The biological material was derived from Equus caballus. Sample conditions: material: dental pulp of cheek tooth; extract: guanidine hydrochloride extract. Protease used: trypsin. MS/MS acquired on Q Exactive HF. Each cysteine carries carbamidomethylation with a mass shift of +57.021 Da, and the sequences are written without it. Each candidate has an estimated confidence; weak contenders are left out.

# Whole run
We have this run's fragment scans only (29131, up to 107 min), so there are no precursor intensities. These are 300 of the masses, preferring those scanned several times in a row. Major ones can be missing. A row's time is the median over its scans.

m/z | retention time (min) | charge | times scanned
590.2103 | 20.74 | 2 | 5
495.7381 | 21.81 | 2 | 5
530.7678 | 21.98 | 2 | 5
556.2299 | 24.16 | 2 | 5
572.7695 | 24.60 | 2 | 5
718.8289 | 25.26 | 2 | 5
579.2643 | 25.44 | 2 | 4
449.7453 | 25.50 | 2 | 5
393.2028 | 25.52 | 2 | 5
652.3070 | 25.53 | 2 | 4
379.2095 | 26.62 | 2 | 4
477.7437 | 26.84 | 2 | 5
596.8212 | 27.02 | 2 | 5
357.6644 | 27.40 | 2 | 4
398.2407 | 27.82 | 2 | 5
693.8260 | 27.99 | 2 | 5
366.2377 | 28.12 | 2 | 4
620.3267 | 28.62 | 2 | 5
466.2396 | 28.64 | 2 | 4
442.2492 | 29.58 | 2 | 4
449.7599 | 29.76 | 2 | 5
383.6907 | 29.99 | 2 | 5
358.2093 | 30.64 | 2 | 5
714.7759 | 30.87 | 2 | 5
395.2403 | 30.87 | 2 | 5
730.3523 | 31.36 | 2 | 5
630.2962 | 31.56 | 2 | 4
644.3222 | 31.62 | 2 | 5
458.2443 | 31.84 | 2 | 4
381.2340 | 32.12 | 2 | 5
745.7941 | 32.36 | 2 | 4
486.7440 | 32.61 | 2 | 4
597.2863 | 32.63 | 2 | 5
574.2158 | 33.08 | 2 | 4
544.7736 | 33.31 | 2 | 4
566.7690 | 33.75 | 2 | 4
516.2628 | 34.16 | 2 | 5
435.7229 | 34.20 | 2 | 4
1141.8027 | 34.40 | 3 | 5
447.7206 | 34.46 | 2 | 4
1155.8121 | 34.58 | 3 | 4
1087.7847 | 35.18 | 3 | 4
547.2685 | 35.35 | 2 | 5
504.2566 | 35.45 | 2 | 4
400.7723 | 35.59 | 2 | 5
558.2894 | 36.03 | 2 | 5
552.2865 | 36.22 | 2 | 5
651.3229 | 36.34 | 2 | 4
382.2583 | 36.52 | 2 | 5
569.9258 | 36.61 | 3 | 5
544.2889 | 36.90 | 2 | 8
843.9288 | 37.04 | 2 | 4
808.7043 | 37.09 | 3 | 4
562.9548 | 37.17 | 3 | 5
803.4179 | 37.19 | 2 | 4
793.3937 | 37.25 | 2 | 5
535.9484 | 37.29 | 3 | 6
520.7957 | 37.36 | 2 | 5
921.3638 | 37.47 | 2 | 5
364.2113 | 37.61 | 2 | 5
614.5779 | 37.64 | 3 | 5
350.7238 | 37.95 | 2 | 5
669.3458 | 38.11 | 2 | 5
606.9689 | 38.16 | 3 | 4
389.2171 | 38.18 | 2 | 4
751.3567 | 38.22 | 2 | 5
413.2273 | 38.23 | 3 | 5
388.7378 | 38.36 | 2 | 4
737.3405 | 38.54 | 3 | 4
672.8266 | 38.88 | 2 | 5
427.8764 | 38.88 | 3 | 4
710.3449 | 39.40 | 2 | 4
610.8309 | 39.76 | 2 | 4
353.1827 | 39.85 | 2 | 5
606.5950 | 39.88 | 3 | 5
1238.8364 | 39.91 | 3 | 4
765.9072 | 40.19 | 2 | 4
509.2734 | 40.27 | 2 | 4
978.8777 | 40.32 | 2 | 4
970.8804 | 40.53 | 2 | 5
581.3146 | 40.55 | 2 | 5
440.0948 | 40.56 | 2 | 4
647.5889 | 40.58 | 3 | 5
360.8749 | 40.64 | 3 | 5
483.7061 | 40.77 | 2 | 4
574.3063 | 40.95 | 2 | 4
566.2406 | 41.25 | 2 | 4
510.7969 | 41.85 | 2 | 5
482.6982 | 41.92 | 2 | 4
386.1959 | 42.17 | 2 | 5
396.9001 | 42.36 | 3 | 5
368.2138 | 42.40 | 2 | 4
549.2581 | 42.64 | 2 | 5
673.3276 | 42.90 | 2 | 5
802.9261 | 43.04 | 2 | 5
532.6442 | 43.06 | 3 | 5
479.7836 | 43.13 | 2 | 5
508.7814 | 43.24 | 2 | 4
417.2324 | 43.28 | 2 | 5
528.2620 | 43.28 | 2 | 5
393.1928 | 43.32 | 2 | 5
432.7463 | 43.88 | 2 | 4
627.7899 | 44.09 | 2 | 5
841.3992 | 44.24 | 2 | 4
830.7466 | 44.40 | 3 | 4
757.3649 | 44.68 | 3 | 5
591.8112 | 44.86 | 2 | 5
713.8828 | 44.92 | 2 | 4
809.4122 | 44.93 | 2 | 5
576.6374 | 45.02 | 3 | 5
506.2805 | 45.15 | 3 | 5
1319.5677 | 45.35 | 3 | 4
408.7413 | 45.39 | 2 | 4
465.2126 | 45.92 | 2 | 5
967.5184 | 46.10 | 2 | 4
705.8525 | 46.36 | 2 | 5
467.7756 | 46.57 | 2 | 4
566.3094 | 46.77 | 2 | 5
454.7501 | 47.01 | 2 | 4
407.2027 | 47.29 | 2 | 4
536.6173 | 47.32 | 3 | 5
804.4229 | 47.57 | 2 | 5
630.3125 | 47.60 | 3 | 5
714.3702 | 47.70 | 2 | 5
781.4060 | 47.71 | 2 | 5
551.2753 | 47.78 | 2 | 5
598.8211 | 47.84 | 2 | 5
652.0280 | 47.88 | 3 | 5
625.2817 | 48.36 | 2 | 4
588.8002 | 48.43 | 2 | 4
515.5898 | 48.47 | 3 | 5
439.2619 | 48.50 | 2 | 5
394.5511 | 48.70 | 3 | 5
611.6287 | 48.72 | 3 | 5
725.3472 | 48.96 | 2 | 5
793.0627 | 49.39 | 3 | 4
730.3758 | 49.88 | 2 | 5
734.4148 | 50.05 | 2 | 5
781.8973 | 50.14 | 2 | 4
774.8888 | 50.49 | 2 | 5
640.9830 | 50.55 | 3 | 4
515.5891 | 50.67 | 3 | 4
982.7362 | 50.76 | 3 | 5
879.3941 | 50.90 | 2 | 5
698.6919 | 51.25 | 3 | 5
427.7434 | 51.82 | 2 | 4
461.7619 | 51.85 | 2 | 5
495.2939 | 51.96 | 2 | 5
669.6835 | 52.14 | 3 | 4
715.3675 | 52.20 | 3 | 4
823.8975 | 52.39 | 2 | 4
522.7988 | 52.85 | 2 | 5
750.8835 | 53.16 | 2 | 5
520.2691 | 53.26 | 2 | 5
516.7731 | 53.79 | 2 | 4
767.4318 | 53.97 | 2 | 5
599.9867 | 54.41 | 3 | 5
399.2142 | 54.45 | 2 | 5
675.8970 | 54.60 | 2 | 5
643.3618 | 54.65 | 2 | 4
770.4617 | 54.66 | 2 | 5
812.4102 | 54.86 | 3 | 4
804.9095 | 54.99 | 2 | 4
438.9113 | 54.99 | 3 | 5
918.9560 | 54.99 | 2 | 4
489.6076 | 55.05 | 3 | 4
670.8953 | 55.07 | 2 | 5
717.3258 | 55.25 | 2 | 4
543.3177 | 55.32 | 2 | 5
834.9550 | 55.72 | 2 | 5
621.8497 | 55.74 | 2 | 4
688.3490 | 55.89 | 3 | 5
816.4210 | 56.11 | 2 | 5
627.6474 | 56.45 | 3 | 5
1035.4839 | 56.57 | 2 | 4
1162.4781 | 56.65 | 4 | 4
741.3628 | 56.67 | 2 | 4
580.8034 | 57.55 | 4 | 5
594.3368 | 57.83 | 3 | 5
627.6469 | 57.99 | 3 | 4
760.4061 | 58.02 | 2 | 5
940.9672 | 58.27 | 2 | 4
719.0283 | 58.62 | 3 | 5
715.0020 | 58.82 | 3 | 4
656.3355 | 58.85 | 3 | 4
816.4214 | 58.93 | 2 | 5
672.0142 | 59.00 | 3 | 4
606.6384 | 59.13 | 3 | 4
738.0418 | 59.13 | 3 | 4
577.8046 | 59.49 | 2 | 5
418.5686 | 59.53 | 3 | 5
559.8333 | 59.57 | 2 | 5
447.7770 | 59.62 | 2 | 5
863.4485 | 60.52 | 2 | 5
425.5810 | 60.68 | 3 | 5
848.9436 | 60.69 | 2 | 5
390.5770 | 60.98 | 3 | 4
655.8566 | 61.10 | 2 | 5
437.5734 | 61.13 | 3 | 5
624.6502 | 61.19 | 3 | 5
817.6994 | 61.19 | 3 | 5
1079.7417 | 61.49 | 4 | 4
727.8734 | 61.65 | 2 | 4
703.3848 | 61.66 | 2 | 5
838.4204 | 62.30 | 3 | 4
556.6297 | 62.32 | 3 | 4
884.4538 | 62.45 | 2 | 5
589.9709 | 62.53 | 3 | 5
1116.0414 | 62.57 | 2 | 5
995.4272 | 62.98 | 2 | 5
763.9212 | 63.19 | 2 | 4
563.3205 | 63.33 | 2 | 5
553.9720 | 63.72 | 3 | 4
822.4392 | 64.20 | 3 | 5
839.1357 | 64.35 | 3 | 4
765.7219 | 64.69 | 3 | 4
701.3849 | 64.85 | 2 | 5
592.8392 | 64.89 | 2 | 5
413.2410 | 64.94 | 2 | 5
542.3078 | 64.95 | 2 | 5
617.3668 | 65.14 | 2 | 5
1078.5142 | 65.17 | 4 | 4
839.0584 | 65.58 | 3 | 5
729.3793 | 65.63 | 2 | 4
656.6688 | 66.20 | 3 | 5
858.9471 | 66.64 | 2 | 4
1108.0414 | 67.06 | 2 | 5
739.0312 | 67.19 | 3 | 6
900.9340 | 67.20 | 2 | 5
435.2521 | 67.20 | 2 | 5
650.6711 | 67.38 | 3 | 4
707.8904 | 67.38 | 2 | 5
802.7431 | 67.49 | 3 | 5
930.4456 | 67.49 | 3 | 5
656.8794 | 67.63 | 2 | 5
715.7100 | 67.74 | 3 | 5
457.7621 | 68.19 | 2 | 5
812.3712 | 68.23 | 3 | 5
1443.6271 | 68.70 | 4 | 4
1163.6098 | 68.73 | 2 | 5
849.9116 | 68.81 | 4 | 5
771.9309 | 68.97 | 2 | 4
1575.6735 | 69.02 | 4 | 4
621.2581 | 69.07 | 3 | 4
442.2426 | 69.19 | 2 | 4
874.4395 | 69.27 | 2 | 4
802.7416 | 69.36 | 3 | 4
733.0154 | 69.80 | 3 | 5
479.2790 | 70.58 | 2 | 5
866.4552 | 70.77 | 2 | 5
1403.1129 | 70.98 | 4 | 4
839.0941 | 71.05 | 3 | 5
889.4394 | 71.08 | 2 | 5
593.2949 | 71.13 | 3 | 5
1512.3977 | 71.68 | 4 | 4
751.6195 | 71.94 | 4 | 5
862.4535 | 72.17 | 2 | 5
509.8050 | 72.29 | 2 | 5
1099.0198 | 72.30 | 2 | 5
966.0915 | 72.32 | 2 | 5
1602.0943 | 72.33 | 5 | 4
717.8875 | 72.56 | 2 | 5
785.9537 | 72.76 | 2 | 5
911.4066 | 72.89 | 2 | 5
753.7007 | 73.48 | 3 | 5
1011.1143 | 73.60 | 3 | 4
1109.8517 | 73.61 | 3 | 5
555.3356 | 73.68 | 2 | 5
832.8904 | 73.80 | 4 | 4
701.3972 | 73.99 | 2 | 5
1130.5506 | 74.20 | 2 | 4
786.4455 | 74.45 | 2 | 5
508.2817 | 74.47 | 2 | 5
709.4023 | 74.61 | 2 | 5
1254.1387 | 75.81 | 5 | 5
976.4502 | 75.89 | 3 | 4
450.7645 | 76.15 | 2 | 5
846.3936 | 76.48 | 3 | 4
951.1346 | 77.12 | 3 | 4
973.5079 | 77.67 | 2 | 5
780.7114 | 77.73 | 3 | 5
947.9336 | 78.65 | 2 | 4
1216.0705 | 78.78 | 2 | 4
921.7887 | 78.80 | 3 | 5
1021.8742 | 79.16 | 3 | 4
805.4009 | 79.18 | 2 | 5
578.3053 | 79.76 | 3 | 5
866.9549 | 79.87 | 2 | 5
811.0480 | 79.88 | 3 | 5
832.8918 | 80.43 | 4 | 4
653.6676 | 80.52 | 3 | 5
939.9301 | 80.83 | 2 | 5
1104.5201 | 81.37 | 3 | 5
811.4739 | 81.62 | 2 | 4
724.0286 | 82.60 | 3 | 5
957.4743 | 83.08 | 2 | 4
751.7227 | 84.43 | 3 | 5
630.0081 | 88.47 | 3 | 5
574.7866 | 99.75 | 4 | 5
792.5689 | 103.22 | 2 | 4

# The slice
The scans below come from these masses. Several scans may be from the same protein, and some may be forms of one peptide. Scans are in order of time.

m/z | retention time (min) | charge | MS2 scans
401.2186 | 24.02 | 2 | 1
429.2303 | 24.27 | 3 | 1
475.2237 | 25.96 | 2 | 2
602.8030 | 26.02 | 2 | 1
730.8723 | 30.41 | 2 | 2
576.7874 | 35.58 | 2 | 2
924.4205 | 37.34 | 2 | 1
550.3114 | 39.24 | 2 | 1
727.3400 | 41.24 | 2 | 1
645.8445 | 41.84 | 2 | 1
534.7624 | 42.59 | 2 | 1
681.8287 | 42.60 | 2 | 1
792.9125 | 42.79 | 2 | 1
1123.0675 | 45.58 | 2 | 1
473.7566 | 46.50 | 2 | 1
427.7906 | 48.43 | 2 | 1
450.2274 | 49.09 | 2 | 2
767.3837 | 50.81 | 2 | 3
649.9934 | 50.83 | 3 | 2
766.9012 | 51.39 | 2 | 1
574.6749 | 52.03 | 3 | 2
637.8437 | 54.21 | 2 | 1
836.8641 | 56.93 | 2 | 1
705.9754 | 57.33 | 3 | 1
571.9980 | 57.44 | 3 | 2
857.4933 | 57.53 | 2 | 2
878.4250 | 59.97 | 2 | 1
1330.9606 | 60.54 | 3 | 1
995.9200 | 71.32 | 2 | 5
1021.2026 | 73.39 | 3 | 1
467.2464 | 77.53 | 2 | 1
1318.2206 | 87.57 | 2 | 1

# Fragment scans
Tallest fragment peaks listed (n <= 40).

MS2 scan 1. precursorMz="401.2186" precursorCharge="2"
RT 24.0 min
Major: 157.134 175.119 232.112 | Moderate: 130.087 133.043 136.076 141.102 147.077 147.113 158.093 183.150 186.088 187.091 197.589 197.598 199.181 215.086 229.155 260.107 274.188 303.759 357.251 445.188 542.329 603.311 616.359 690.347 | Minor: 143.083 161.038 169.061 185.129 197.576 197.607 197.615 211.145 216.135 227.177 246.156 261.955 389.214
Candidate: CVANPIK
Confidence: likely, 80%
From: Isoaspartyl peptidase/L-asparaginase (LOC100146450, A0A9L0SR30), if the peptide is right
Peaks accounted for: a2 (232.112); y3 (357.251); y1 (147.113); a1 (133.043); y1-17 (130.087); y5 (542.329); b4 (445.188); b2 (260.107)

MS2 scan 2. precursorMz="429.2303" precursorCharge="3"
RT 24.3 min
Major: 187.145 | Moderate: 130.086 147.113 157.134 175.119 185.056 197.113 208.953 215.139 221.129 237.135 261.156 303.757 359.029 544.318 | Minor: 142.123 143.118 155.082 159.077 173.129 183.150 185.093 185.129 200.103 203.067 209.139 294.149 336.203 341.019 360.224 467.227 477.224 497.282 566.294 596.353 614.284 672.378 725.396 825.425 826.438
Candidate: TLSGTTEVHVNK
Confidence: near certain, 99%
From: Collagen alpha-3(VI) chain (COL6A3, A0A5F5PTP6)
Peaks accounted for: a2 (187.145); y1-17 (130.086); y2 (261.156); b2 (215.139); internal VH (237.135); y1 (147.113); y4 (497.282); y5 (596.353); y3 (360.224); internal GT (159.077); y7 (826.438); y6 (725.396); internal VH-28 (209.139); internal TEVH (467.227); internal VHV (336.203)

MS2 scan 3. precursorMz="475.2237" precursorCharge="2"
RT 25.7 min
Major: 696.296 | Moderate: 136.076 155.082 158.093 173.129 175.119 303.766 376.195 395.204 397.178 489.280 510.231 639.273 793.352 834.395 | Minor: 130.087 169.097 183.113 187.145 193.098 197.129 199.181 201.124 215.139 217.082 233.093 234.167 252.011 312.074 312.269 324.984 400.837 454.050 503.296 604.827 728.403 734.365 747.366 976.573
Candidate: GVPGEDGYR
Confidence: near certain, 99%
From: Collagen alpha-3(VI) chain (COL6A3, A0A5F5PTP6)
Peaks accounted for: y6 (696.296); y3 (395.204); immonium Y (136.076); y1 (175.119); y7 (793.352); internal PG (155.082); y4 (510.231); y5 (639.273); y1-17 (158.093); y7^2 (397.178); internal VP (197.129)
Probably mixed in: LSEELSGGR (2+), giving b2 (201.124); y4 (376.195); y5 (489.280); y7 (747.366); y8 (834.395)

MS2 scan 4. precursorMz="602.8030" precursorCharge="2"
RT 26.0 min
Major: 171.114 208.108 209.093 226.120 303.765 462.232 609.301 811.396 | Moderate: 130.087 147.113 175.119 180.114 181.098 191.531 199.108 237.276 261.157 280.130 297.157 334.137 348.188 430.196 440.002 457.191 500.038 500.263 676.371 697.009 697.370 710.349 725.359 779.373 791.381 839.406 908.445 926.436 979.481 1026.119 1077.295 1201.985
Candidate: QPAPTTFGGSNK
Confidence: near certain, 99%
From: Microtubule-associated protein (MAP4, A0A3Q2LJQ0)
Peaks accounted for: b2-18 (208.108); y5 (462.232); y6 (609.301); y8 (811.396); internal PT-28 (171.114); b2 (226.120); b2-17 (209.093); y9 (908.445); internal PT-18 (181.098); y7 (710.349); y1-17 (130.087); y2 (261.157); y1 (147.113); y10 (979.481); b9-18 (839.406); y3 (348.188); b3 (297.157); internal PT (199.108); b3-17 (280.130); b10-18 (926.436); b7-18 (725.359)

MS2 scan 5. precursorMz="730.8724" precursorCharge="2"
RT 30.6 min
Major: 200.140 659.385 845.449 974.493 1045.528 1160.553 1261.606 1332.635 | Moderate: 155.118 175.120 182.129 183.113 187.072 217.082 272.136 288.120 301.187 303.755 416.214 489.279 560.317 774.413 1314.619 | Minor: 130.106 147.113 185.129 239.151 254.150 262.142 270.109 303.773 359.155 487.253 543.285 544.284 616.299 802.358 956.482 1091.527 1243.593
Candidate: KATDAEADVASLNR
Confidence: near certain, 99%
From: Tropomyosin 2 (TPM2, A0A3Q2ID93)
Peaks accounted for: y6 (659.385); y10 (1045.528); y8 (845.449); y12 (1261.606); y9 (974.493); y13 (1332.635); y11 (1160.553); b2 (200.140); y7 (774.413); y1 (175.120); y5 (560.317); b2-17 (183.113); b4 (416.214); internal ATD (288.120); b2-18 (182.129); b3 (301.187); internal DA (187.072); y4 (489.279); y13-18 (1314.619); internal TD (217.082); y2-17 (272.136); y9-18 (956.482); b8 (802.358); y12-18 (1243.593); internal ATDA (359.155); b6 (616.299); b5 (487.253); internal ATD-18 (270.109); y5-17 (543.285)

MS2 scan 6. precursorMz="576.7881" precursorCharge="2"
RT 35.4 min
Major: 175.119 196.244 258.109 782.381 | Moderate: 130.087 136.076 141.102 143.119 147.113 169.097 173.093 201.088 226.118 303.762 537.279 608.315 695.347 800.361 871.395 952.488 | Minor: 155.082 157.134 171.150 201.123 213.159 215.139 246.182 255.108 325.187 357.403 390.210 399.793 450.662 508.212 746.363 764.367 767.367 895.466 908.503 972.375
Candidate: AEGISSAFSQR
Confidence: near certain, 99%
From: Integrin alpha-4 (ITGA4, A0A9L0S500)
Peaks accounted for: y7 (782.381); y1 (175.119); b3 (258.109); a2 (173.093); b2 (201.088); y9 (952.488); y6 (695.347); y4 (537.279); y5 (608.315); y3 (390.210); y7-18 (764.367); internal IS (201.123); y8 (895.466)

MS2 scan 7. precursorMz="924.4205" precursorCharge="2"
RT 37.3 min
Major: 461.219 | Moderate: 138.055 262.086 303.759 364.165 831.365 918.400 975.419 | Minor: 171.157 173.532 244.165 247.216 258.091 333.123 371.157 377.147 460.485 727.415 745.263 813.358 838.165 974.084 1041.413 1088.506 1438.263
Candidate: TCEQLQLGSPSGEPCGK
Confidence: very likely, 90%
From: Integrin alpha-4 (ITGA4, A0A9L0S500)
Peaks accounted for: y4 (461.219); y8 (831.365); b2 (262.086); y3 (364.165); y10 (975.419); y9 (918.400); internal PC (258.091); y11 (1088.506); y8-18 (813.358); internal PSGE (371.157)

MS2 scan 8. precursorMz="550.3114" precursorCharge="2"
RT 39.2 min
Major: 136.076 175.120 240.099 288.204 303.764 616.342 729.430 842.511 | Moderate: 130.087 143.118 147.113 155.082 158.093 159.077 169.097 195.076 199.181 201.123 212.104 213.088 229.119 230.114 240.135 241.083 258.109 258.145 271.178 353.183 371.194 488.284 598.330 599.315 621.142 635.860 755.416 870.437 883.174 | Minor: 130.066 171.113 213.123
Candidate: QELIQAEIR
Confidence: near certain, 99%
From: Aminoacyl tRNA synthetase complex interacting multifunctional protein 1 (AIMP1, A0A9L0SAW2)
Peaks accounted for: y1 (175.120); y5 (616.342); y2 (288.204); y6 (729.430); y7 (842.511); b2-18 (240.099); y4 (488.284); b2 (258.109); b3-18 (353.183); y1-17 (158.093); b3 (371.194); y5-17 (599.315); a2 (230.114); y5-18 (598.330); y2-17 (271.178); b2-17 (241.083)

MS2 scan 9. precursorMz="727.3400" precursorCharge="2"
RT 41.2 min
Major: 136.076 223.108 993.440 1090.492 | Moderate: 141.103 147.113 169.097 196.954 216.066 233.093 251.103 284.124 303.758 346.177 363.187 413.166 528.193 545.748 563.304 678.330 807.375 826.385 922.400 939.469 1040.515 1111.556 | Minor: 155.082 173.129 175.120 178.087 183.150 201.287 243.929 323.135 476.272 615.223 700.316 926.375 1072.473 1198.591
Candidate: YSLPADEDSLSEK
Confidence: near certain, 99%
From: Microtubule-associated protein (MAP4, A0A3Q2LJQ0)
Peaks accounted for: y10 (1090.492); immonium Y (136.076); y9 (993.440); a2 (223.108); b2 (251.103); y8 (922.400); internal PA-28 (141.103); b2-18 (233.093); internal PAD (284.124); y5 (563.304); internal PADED (528.193); b3-18 (346.177); y7 (807.375); y6 (678.330); y3 (363.187); internal PADE (413.166); internal PA (169.097); y10^2 (545.748); y1 (147.113); y10-18 (1072.473); internal PADEDS (615.223); y4 (476.272)

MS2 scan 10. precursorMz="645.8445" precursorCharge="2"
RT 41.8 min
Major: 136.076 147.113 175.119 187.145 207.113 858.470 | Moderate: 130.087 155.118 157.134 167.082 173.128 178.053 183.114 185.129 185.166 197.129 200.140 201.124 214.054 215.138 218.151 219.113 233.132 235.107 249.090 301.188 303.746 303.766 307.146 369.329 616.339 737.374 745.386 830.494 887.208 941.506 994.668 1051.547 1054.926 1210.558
Candidate: LATM[+15.9949]LEALQER
Confidence: near certain, 98%
From: Caveolae associated protein 3 (CAVIN3, F7DT73)
Peaks accounted for: y7 (858.470); y1 (175.119); y5 (616.339); y6 (745.386); b2 (185.129); y8-64 (941.506); a2 (157.134)

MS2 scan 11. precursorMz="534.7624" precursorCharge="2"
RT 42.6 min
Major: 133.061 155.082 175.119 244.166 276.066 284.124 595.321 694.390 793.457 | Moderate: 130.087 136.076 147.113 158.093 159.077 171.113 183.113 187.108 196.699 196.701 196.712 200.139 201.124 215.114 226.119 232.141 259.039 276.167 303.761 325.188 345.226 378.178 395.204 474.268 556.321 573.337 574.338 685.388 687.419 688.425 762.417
Candidate: DCVVSIYGR
Confidence: near certain, 99%
From: Protein 4.2 (EPB42, F6ZDW1)
Peaks accounted for: y6 (694.390); y5 (595.321); b2 (276.066); y1 (175.119); y7 (793.457); immonium Y (136.076); y1-17 (158.093); y2 (232.141); y3-17 (378.178); y3 (395.204); internal SI (201.124); internal VS (187.108); y2-17 (215.114); internal SI-18 (183.113)

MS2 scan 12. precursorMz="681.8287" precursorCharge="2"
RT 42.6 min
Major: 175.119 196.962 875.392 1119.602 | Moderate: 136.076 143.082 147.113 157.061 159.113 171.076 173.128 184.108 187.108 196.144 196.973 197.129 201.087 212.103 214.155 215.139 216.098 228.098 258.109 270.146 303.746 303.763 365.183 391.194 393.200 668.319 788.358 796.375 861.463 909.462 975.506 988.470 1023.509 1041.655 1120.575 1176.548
Candidate: VSTSLSSSYFER
Confidence: very likely, 90%
From: Protein 4.2 (EPB42, F6ZDW1)
Peaks accounted for: y7 (875.392); y1 (175.119); y6 (788.358); y8 (988.470); immonium Y (136.076); y10 (1176.548); b2 (187.108); b3-18 (270.146); a2 (159.113)
Probably mixed in: LEPNLQAQMYR (2+), giving y5 (668.319); y6 (796.375); y7 (909.462); y8 (1023.509)

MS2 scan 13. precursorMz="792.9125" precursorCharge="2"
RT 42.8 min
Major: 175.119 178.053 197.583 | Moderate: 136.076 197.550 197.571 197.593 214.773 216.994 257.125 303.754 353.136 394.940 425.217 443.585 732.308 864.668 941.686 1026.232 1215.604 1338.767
Candidate: unassigned

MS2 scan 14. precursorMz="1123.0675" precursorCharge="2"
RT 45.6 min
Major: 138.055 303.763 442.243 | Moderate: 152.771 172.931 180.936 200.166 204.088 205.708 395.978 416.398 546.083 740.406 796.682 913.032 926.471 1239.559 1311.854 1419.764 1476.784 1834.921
Candidate: GAQGPP[+15.9949]GSTGPP[+15.9949]GLIGEQGIP[+15.9949]GPR
Confidence: long shot, 35%
From: Collagen alpha-3(VI) chain (COL6A3, A0A5F5PTP6), if the peptide is right
Peaks accounted for: y4 (442.243); y9 (926.471); y14 (1419.764); y19 (1834.921); y15 (1476.784); y7 (740.406)

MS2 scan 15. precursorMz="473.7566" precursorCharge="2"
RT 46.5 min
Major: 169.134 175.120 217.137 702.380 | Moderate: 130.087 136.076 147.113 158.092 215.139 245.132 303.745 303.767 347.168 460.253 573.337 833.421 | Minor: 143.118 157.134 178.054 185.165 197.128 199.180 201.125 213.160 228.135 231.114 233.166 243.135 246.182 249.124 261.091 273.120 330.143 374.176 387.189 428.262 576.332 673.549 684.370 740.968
Candidate: IMELLGDR
Confidence: near certain, 99%
From: Amine oxidase [flavin-containing] A (MAOA, Q5NU32)
Peaks accounted for: y6 (702.380); a2 (217.137); y1 (175.120); y7 (833.421); y5 (573.337); y4 (460.253); y3 (347.168); y1-17 (158.092); b2 (245.132); internal EL-28 (215.139); internal EL (243.135); b3 (374.176); y6-18 (684.370); internal ME (261.091); y2-17 (273.120); y3-17 (330.143)

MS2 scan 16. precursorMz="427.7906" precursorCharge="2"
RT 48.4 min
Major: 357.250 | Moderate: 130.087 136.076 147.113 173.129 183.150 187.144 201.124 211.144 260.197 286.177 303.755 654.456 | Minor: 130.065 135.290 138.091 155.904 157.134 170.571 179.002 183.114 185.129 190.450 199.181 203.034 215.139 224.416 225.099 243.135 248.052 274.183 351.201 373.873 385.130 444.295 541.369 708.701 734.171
Candidate: VTLAIPLK
Confidence: near certain, 98%
From: Integrin alpha-4 (ITGA4, A0A9L0S500)
Peaks accounted for: y3 (357.250); y1 (147.113); a2 (173.129); internal IP-28 (183.150); internal TL-28 (187.144); y2 (260.197); y1-17 (130.087); internal TLA (286.177); b2 (201.124); y6 (654.456); internal IP (211.144); y5 (541.369); internal TL (215.139); internal LA-28 (157.134); internal LA (185.129); b2-18 (183.114)

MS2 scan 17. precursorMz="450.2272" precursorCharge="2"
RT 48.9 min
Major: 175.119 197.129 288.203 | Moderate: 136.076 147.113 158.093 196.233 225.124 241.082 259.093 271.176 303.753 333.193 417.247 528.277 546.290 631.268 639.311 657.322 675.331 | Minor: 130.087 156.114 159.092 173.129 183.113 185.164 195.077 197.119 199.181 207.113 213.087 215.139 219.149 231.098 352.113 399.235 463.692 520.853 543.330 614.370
Candidate: [-17.0265]-QLEEELR
Confidence: near certain, 99%
From: Tropomyosin 2 (TPM2, A0A3Q2ID93)
Peaks accounted for: a2 (197.129); y1 (175.119); y2 (288.203); y4 (546.290); y3 (417.247); y5-18 (657.322); internal EE-18 (241.082); y5 (675.331); y1-17 (158.093); y4-18 (528.277); b2 (225.124); internal EE (259.093); y2-17 (271.176); y3-18 (399.235); internal EE-28 (231.098); b2-18 (207.113)

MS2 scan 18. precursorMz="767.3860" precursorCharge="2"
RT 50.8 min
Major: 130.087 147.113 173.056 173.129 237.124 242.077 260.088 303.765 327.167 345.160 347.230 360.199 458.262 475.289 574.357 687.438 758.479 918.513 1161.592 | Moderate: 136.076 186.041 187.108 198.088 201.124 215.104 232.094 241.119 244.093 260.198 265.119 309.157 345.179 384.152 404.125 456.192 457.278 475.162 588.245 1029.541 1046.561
Candidate: GDSIDQCALVQSIK
Confidence: near certain, 99%
From: Collagen alpha-3(VI) chain (COL6A3, A0A5F5PTP6)
Peaks accounted for: y8 (918.513); y10 (1161.592); y3 (347.230); y4 (475.289); y5 (574.357); internal SI-28 (173.129); b3-18 (242.077); y1 (147.113); b3 (260.088); y4-17 (458.262); y1-17 (130.087); y6 (687.438); y7 (758.479); b2 (173.056); internal CAL (345.160); y9-17 (1029.541); internal SI (201.124); a3 (232.094); y9 (1046.561); y4-18 (457.278); internal DQC (404.125); internal DQ (244.093); y2 (260.198); internal DQCA (475.162)

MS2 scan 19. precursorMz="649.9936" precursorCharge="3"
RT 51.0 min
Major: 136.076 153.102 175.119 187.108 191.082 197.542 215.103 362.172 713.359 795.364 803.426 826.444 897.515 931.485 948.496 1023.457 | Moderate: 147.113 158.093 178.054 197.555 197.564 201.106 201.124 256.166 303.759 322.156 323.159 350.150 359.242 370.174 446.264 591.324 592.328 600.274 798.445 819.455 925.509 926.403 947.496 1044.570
Candidate: RGEQELLVPMSSAYPDR
Confidence: very likely, 90%
From: Alpha-1-B glycoprotein (A1BG, F6VJR6)
Peaks accounted for: immonium Y (136.076); b7 (826.444); y9 (1023.457); y7 (795.364); y1 (175.119); b6 (713.359); a8 (897.515); b5 (600.274); a7 (798.445); y8 (926.403); b8 (925.509); y1-17 (158.093); y3-17 (370.174)

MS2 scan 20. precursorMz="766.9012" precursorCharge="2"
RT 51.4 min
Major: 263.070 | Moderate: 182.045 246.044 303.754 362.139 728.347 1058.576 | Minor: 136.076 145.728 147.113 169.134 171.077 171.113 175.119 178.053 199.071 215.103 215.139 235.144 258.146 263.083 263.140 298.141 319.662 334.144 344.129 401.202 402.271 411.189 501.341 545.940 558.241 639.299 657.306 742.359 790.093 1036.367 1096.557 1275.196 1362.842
Candidate: DM[+15.9949]VLPTETEVALAK
Confidence: very likely, 90%
From: Microtubule-associated protein (MAP4, A0A3Q2LJQ0)
Peaks accounted for: b2 (263.070); b3 (362.139); y10 (1058.576); internal PTETE (558.241); a3 (334.144); internal PTETEV (657.306); y4 (402.271); b3-64 (298.141); y5 (501.341); b3-18 (344.129); internal TEVA (401.202); y1 (147.113); b2-64 (199.071); internal VA (171.113)

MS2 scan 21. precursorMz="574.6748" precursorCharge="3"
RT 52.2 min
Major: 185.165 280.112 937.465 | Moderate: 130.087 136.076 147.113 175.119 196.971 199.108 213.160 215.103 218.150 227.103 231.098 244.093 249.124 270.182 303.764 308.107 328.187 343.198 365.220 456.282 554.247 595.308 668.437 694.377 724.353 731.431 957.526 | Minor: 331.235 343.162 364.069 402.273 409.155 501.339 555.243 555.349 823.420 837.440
Candidate: VKDVLLPPETEVALAK
Confidence: near certain, 98%
From: Microtubule-associated protein (MAP4, A0A3Q2LJQ0)
Peaks accounted for: y9 (957.526); y1 (147.113); internal DVL (328.187); y2 (218.150); y7 (731.431); y1-17 (130.087); b6 (668.437); internal PPETE (554.247); b3 (343.198); internal KDVL (456.282); b5 (555.349); y4 (402.273); y5 (501.339); y3 (331.235)

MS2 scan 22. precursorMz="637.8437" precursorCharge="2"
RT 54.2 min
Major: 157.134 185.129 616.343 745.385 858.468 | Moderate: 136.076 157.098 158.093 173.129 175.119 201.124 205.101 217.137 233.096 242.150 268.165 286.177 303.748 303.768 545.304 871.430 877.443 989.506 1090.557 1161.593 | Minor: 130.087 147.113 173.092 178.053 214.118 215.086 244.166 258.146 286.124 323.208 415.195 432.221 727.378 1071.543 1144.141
Against scan 10, this peptide measures about 16.00 Da lighter. Recurring here: scan 10's b2, y1, y5, y6 and y7.
Candidate: LATMLEALQER
Confidence: near certain, 99%
From: Caveolae associated protein 3 (CAVIN3, F7DT73)
Peaks accounted for: y6 (745.385); y7 (858.468); y5 (616.343); b2 (185.129); a2 (157.134); b3 (286.177); y1 (175.119); b3-18 (268.165); y8 (989.506); y9 (1090.557); internal TM (233.096); internal TM-28 (205.101); y1-17 (158.093); y4 (545.304); internal LQ (242.150); y10 (1161.593); y3 (432.221); internal AT (173.092); y6-18 (727.378); internal TM-18 (215.086); y3-17 (415.195)

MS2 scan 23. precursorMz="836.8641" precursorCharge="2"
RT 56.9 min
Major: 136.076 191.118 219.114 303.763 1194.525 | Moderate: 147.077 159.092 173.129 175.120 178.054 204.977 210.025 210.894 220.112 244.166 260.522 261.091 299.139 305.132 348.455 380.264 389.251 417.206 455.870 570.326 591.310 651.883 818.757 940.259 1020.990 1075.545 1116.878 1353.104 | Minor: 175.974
Candidate: FAMEPDEFDSDTLR
Confidence: very likely, 90%
From: Protein disulfide-isomerase (PDIA4, F6WGL8)
Peaks accounted for: y10 (1194.525); b2 (219.114); a2 (191.118); y5 (591.310); y3 (389.251); y1 (175.120)

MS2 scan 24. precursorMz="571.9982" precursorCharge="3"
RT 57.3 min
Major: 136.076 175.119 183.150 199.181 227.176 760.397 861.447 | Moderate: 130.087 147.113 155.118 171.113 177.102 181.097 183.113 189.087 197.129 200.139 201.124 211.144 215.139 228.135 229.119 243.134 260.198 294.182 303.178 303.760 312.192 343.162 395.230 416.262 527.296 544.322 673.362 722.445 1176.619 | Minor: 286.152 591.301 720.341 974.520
Candidate: LLTPITTLTSEQIQR
Confidence: near certain, 99%
From: Collagen alpha-3(VI) chain (COL6A3, A0A5F5PTP6)
Peaks accounted for: a2 (199.181); y7 (861.447); b2 (227.176); y6 (760.397); y1 (175.119); internal PI-28 (183.150); y4 (544.322); internal LTP-18 (294.182); y2 (303.178); internal LT (215.139); y5 (673.362); y10 (1176.619); internal LTP (312.192); internal TS (189.087); y3 (416.262); internal PI (211.144); internal LT-18 (197.129); y4-17 (527.296); b7-18 (722.445); y2-17 (286.152); y8 (974.520)

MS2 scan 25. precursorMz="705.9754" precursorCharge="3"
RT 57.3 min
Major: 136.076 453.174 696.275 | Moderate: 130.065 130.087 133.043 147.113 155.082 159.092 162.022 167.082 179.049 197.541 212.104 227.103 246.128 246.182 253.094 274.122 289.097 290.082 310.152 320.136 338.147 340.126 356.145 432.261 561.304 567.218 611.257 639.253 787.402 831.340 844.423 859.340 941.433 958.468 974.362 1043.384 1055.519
Candidate: [+42.0106]-ASHDWGYDSPNGPEEWVK
Confidence: near certain, 99%
From: Carbonic anhydrase (CA1, F6ZBG0)
Peaks accounted for: b6 (696.275); immonium Y (136.076); b4 (453.174); y1 (147.113); y7 (844.423); y1-17 (130.087); b5 (639.253); immonium W (159.092); internal PN (212.104); b3 (338.147); y3 (432.261); y6 (787.402); b8 (974.362); internal SHD (340.126); b7 (859.340); y8 (958.468); y2 (246.182); y9 (1055.519); internal PEE (356.145); b9-18 (1043.384); a3 (310.152); internal PE (227.103); y8-17 (941.433); internal HD (253.094); a5 (611.257); a7 (831.340); y4 (561.304); internal GP (155.082)

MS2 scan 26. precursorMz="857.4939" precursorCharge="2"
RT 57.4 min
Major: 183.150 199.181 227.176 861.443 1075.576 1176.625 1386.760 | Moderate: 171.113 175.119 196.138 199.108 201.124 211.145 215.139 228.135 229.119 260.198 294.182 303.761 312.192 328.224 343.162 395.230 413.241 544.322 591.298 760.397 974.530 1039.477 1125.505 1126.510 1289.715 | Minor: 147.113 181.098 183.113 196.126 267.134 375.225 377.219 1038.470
The same neutral mass as scan 24, at another charge and at about the same time. Shared peaks include that scan's b2, y1, y4, y6, y7, y8 and y10.
Candidate: LLTPITTLTSEQIQR
Confidence: near certain, 99%
From: Collagen alpha-3(VI) chain (COL6A3, A0A5F5PTP6)
Peaks accounted for: y10 (1176.625); y7 (861.443); y12 (1386.760); internal PI-28 (183.150); b2 (227.176); a2 (199.181); y9 (1075.576); y8 (974.530); internal PI (211.145); y6 (760.397); internal LTP (312.192); internal LT (215.139); y11 (1289.715); internal LTP-18 (294.182); y4 (544.322); y1 (175.119); internal TP (199.108); internal TPIT (413.241); b3 (328.224); internal TP-28 (171.113); internal TP-18 (181.098)
Probably mixed in: IDINMSGFNETDDLK (2+), giving y1 (147.113); b2 (229.119); y2 (260.198); y3 (375.225); y5 (591.298); y9 (1038.470); y10 (1125.505)

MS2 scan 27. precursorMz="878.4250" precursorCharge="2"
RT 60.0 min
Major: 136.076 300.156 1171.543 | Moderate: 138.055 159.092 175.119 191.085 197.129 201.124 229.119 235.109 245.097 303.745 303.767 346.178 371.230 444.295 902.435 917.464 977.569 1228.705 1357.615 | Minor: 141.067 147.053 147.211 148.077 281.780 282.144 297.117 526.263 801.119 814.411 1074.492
Candidate: LDAVWPGDTSYTQFR
Confidence: near certain, 99%
From: Protein 4.2 (EPB42, F6ZDW1)
Peaks accounted for: y10 (1171.543); immonium Y (136.076); b3 (300.156); b2 (229.119); immonium W (159.092); y7 (902.435); y1 (175.119); a2 (201.124); y11 (1357.615); y9 (1074.492); b3-18 (282.144)

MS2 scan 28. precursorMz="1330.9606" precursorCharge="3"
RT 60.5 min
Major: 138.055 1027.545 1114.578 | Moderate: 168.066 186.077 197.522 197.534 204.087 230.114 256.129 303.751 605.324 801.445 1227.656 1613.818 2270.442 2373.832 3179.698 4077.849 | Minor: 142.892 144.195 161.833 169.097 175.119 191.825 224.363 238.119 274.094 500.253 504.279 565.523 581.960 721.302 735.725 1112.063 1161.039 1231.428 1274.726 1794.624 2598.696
Candidate: TQEEISEDSQLESLQDEGQSAAPASMISPEPVTATGQK at M+2
Confidence: toss-up, 60%
From: Microtubule-associated protein (MAP4, A0A3Q2LJQ0), if the peptide is right
Peaks accounted for: y10 (1027.545); y11 (1114.578); y8 (801.445); y16 (1613.818); y12 (1227.656); y6 (605.324); b2 (230.114); internal PAS (256.129); internal PAS-18 (238.119); y5 (504.279); internal PASMI (500.253)

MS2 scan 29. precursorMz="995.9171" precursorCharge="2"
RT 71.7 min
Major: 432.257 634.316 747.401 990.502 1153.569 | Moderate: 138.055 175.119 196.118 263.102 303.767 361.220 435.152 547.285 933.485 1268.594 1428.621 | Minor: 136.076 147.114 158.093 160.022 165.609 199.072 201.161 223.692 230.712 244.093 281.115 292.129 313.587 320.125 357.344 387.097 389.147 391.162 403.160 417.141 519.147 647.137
Candidate: none found

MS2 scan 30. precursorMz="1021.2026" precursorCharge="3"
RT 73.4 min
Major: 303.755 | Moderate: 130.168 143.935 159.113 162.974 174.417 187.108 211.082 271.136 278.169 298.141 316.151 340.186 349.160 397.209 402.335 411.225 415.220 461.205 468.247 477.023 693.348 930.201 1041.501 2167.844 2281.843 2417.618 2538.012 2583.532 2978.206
Candidate: SVEVVAPELPAEIPSSTVTLPNHPFESTI at M+1
Confidence: toss-up, 60%
From: Protein 4.2 (EPB42, F6ZDW1), if the peptide is right
Peaks accounted for: b3-18 (298.141); y9 (1041.501); a2 (159.113); internal APEL (411.225); b3 (316.151); b2 (187.108); internal PEL (340.186); b4-18 (397.209); y6 (693.348); internal PFES (461.205); b4 (415.220); internal PNH (349.160)

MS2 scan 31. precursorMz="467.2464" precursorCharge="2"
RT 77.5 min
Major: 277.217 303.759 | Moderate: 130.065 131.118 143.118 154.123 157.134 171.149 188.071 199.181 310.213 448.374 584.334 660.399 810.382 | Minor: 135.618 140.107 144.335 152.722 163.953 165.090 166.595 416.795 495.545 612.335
Candidate: unidentified

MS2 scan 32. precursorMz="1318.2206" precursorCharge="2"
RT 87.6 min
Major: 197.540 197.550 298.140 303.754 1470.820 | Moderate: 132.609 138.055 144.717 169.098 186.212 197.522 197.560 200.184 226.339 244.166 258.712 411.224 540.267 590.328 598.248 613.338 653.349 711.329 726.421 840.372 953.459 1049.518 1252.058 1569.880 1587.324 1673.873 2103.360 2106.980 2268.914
Candidate: NADPAELELIVPSPAFILTAESLPK
Confidence: very likely, 90%
From: Collagen alpha-3(VI) chain (COL6A3, A0A5F5PTP6)
Peaks accounted for: internal PAE (298.140); y14 (1470.820); internal PAEL (411.224); b7 (711.329); internal PSPAFI (613.338); internal PAELEL (653.349); y2 (244.166); b9 (953.459); b6 (598.248); y15 (1569.880); internal PAELE (540.267); b8 (840.372); b10-17 (1049.518)

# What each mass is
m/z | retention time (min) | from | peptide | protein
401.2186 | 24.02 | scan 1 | CVANPIK (uncertain) | Isoaspartyl peptidase/L-asparaginase (A0A9L0SR30), if the peptide is right
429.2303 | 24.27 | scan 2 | TLSGTTEVHVNK | COL6A3
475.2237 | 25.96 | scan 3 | GVPGEDGYR | COL6A3
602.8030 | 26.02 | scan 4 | QPAPTTFGGSNK | MAP4
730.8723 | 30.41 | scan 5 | KATDAEADVASLNR | TPM2
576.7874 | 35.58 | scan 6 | AEGISSAFSQR | ITGA4
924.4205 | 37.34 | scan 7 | TCEQLQLGSPSGEPCGK | ITGA4
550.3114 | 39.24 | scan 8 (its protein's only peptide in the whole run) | QELIQAEIR | AIMP1 (rests on one peptide)
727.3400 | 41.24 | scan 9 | YSLPADEDSLSEK | MAP4
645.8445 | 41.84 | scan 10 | LATM[+15.9949]LEALQER | CAVIN3
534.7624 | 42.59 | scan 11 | DCVVSIYGR | EPB42
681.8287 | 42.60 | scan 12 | VSTSLSSSYFER | EPB42
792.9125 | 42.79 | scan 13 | unassigned | -
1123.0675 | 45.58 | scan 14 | GAQGPP[+15.9949]GSTGPP[+15.9949]GLIGEQGIP[+15.9949]GPR (only a guess) | COL6A3, if the peptide is right
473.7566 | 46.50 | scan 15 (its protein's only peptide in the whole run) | IMELLGDR | MAOA (rests on one peptide)
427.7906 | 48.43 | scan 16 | VTLAIPLK | ITGA4
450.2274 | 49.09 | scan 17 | [-17.0265]-QLEEELR | TPM2
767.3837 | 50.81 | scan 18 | GDSIDQCALVQSIK | COL6A3
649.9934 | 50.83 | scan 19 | RGEQELLVPMSSAYPDR | A1BG
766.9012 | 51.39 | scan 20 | DM[+15.9949]VLPTETEVALAK | MAP4
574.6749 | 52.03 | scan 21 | VKDVLLPPETEVALAK | MAP4
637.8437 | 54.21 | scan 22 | LATMLEALQER | CAVIN3
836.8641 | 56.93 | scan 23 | FAMEPDEFDSDTLR | PDIA4
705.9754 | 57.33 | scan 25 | [+42.0106]-ASHDWGYDSPNGPEEWVK | CA1
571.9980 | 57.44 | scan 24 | LLTPITTLTSEQIQR | COL6A3
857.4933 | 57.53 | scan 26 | LLTPITTLTSEQIQR | COL6A3
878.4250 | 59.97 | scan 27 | LDAVWPGDTSYTQFR | EPB42
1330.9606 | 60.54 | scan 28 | TQEEISEDSQLESLQDEGQSAAPASMISPEPVTATGQK at M+2 (uncertain) | MAP4, if the peptide is right
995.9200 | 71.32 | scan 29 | unassigned | -
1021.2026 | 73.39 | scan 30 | SVEVVAPELPAEIPSSTVTLPNHPFESTI at M+1 (uncertain) | EPB42, if the peptide is right
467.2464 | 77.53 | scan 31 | unassigned | -
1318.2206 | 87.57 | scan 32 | NADPAELELIVPSPAFILTAESLPK | COL6A3

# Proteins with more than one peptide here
- Scans 2, 3, 18, 24, 26 and 32: 5 peptides of Collagen alpha-3(VI) chain (COL6A3, A0A5F5PTP6). These scans cover residues 732-743, 1083-1107, 1510-1524, 2159-2167 and 2477-2490 of its 3273 residues. Scan 14 may belong here too.
- Scans 4, 9, 20 and 21: 4 peptides of Microtubule-associated protein (MAP4, A0A3Q2LJQ0). These scans cover residues 331-344, 489-504, 583-595 and 1795-1806 of its 2221 residues. Scan 28 may belong here too.
- Scans 5 and 17: 2 peptides of Tropomyosin 2 (TPM2, A0A3Q2ID93). These scans cover residues 77-90 and 192-198 of its 284 residues.
- Scans 6, 7 and 16: 3 peptides of Integrin alpha-4 (ITGA4, A0A9L0S500). These scans cover residues 100-116, 407-417 and 764-771 of its 1033 residues.
- Scans 11, 12 and 27: 3 peptides of Protein 4.2 (EPB42, F6ZDW1). These scans cover residues 555-566, 632-640 and 651-665 of its 721 residues. Scan 30 may belong here too.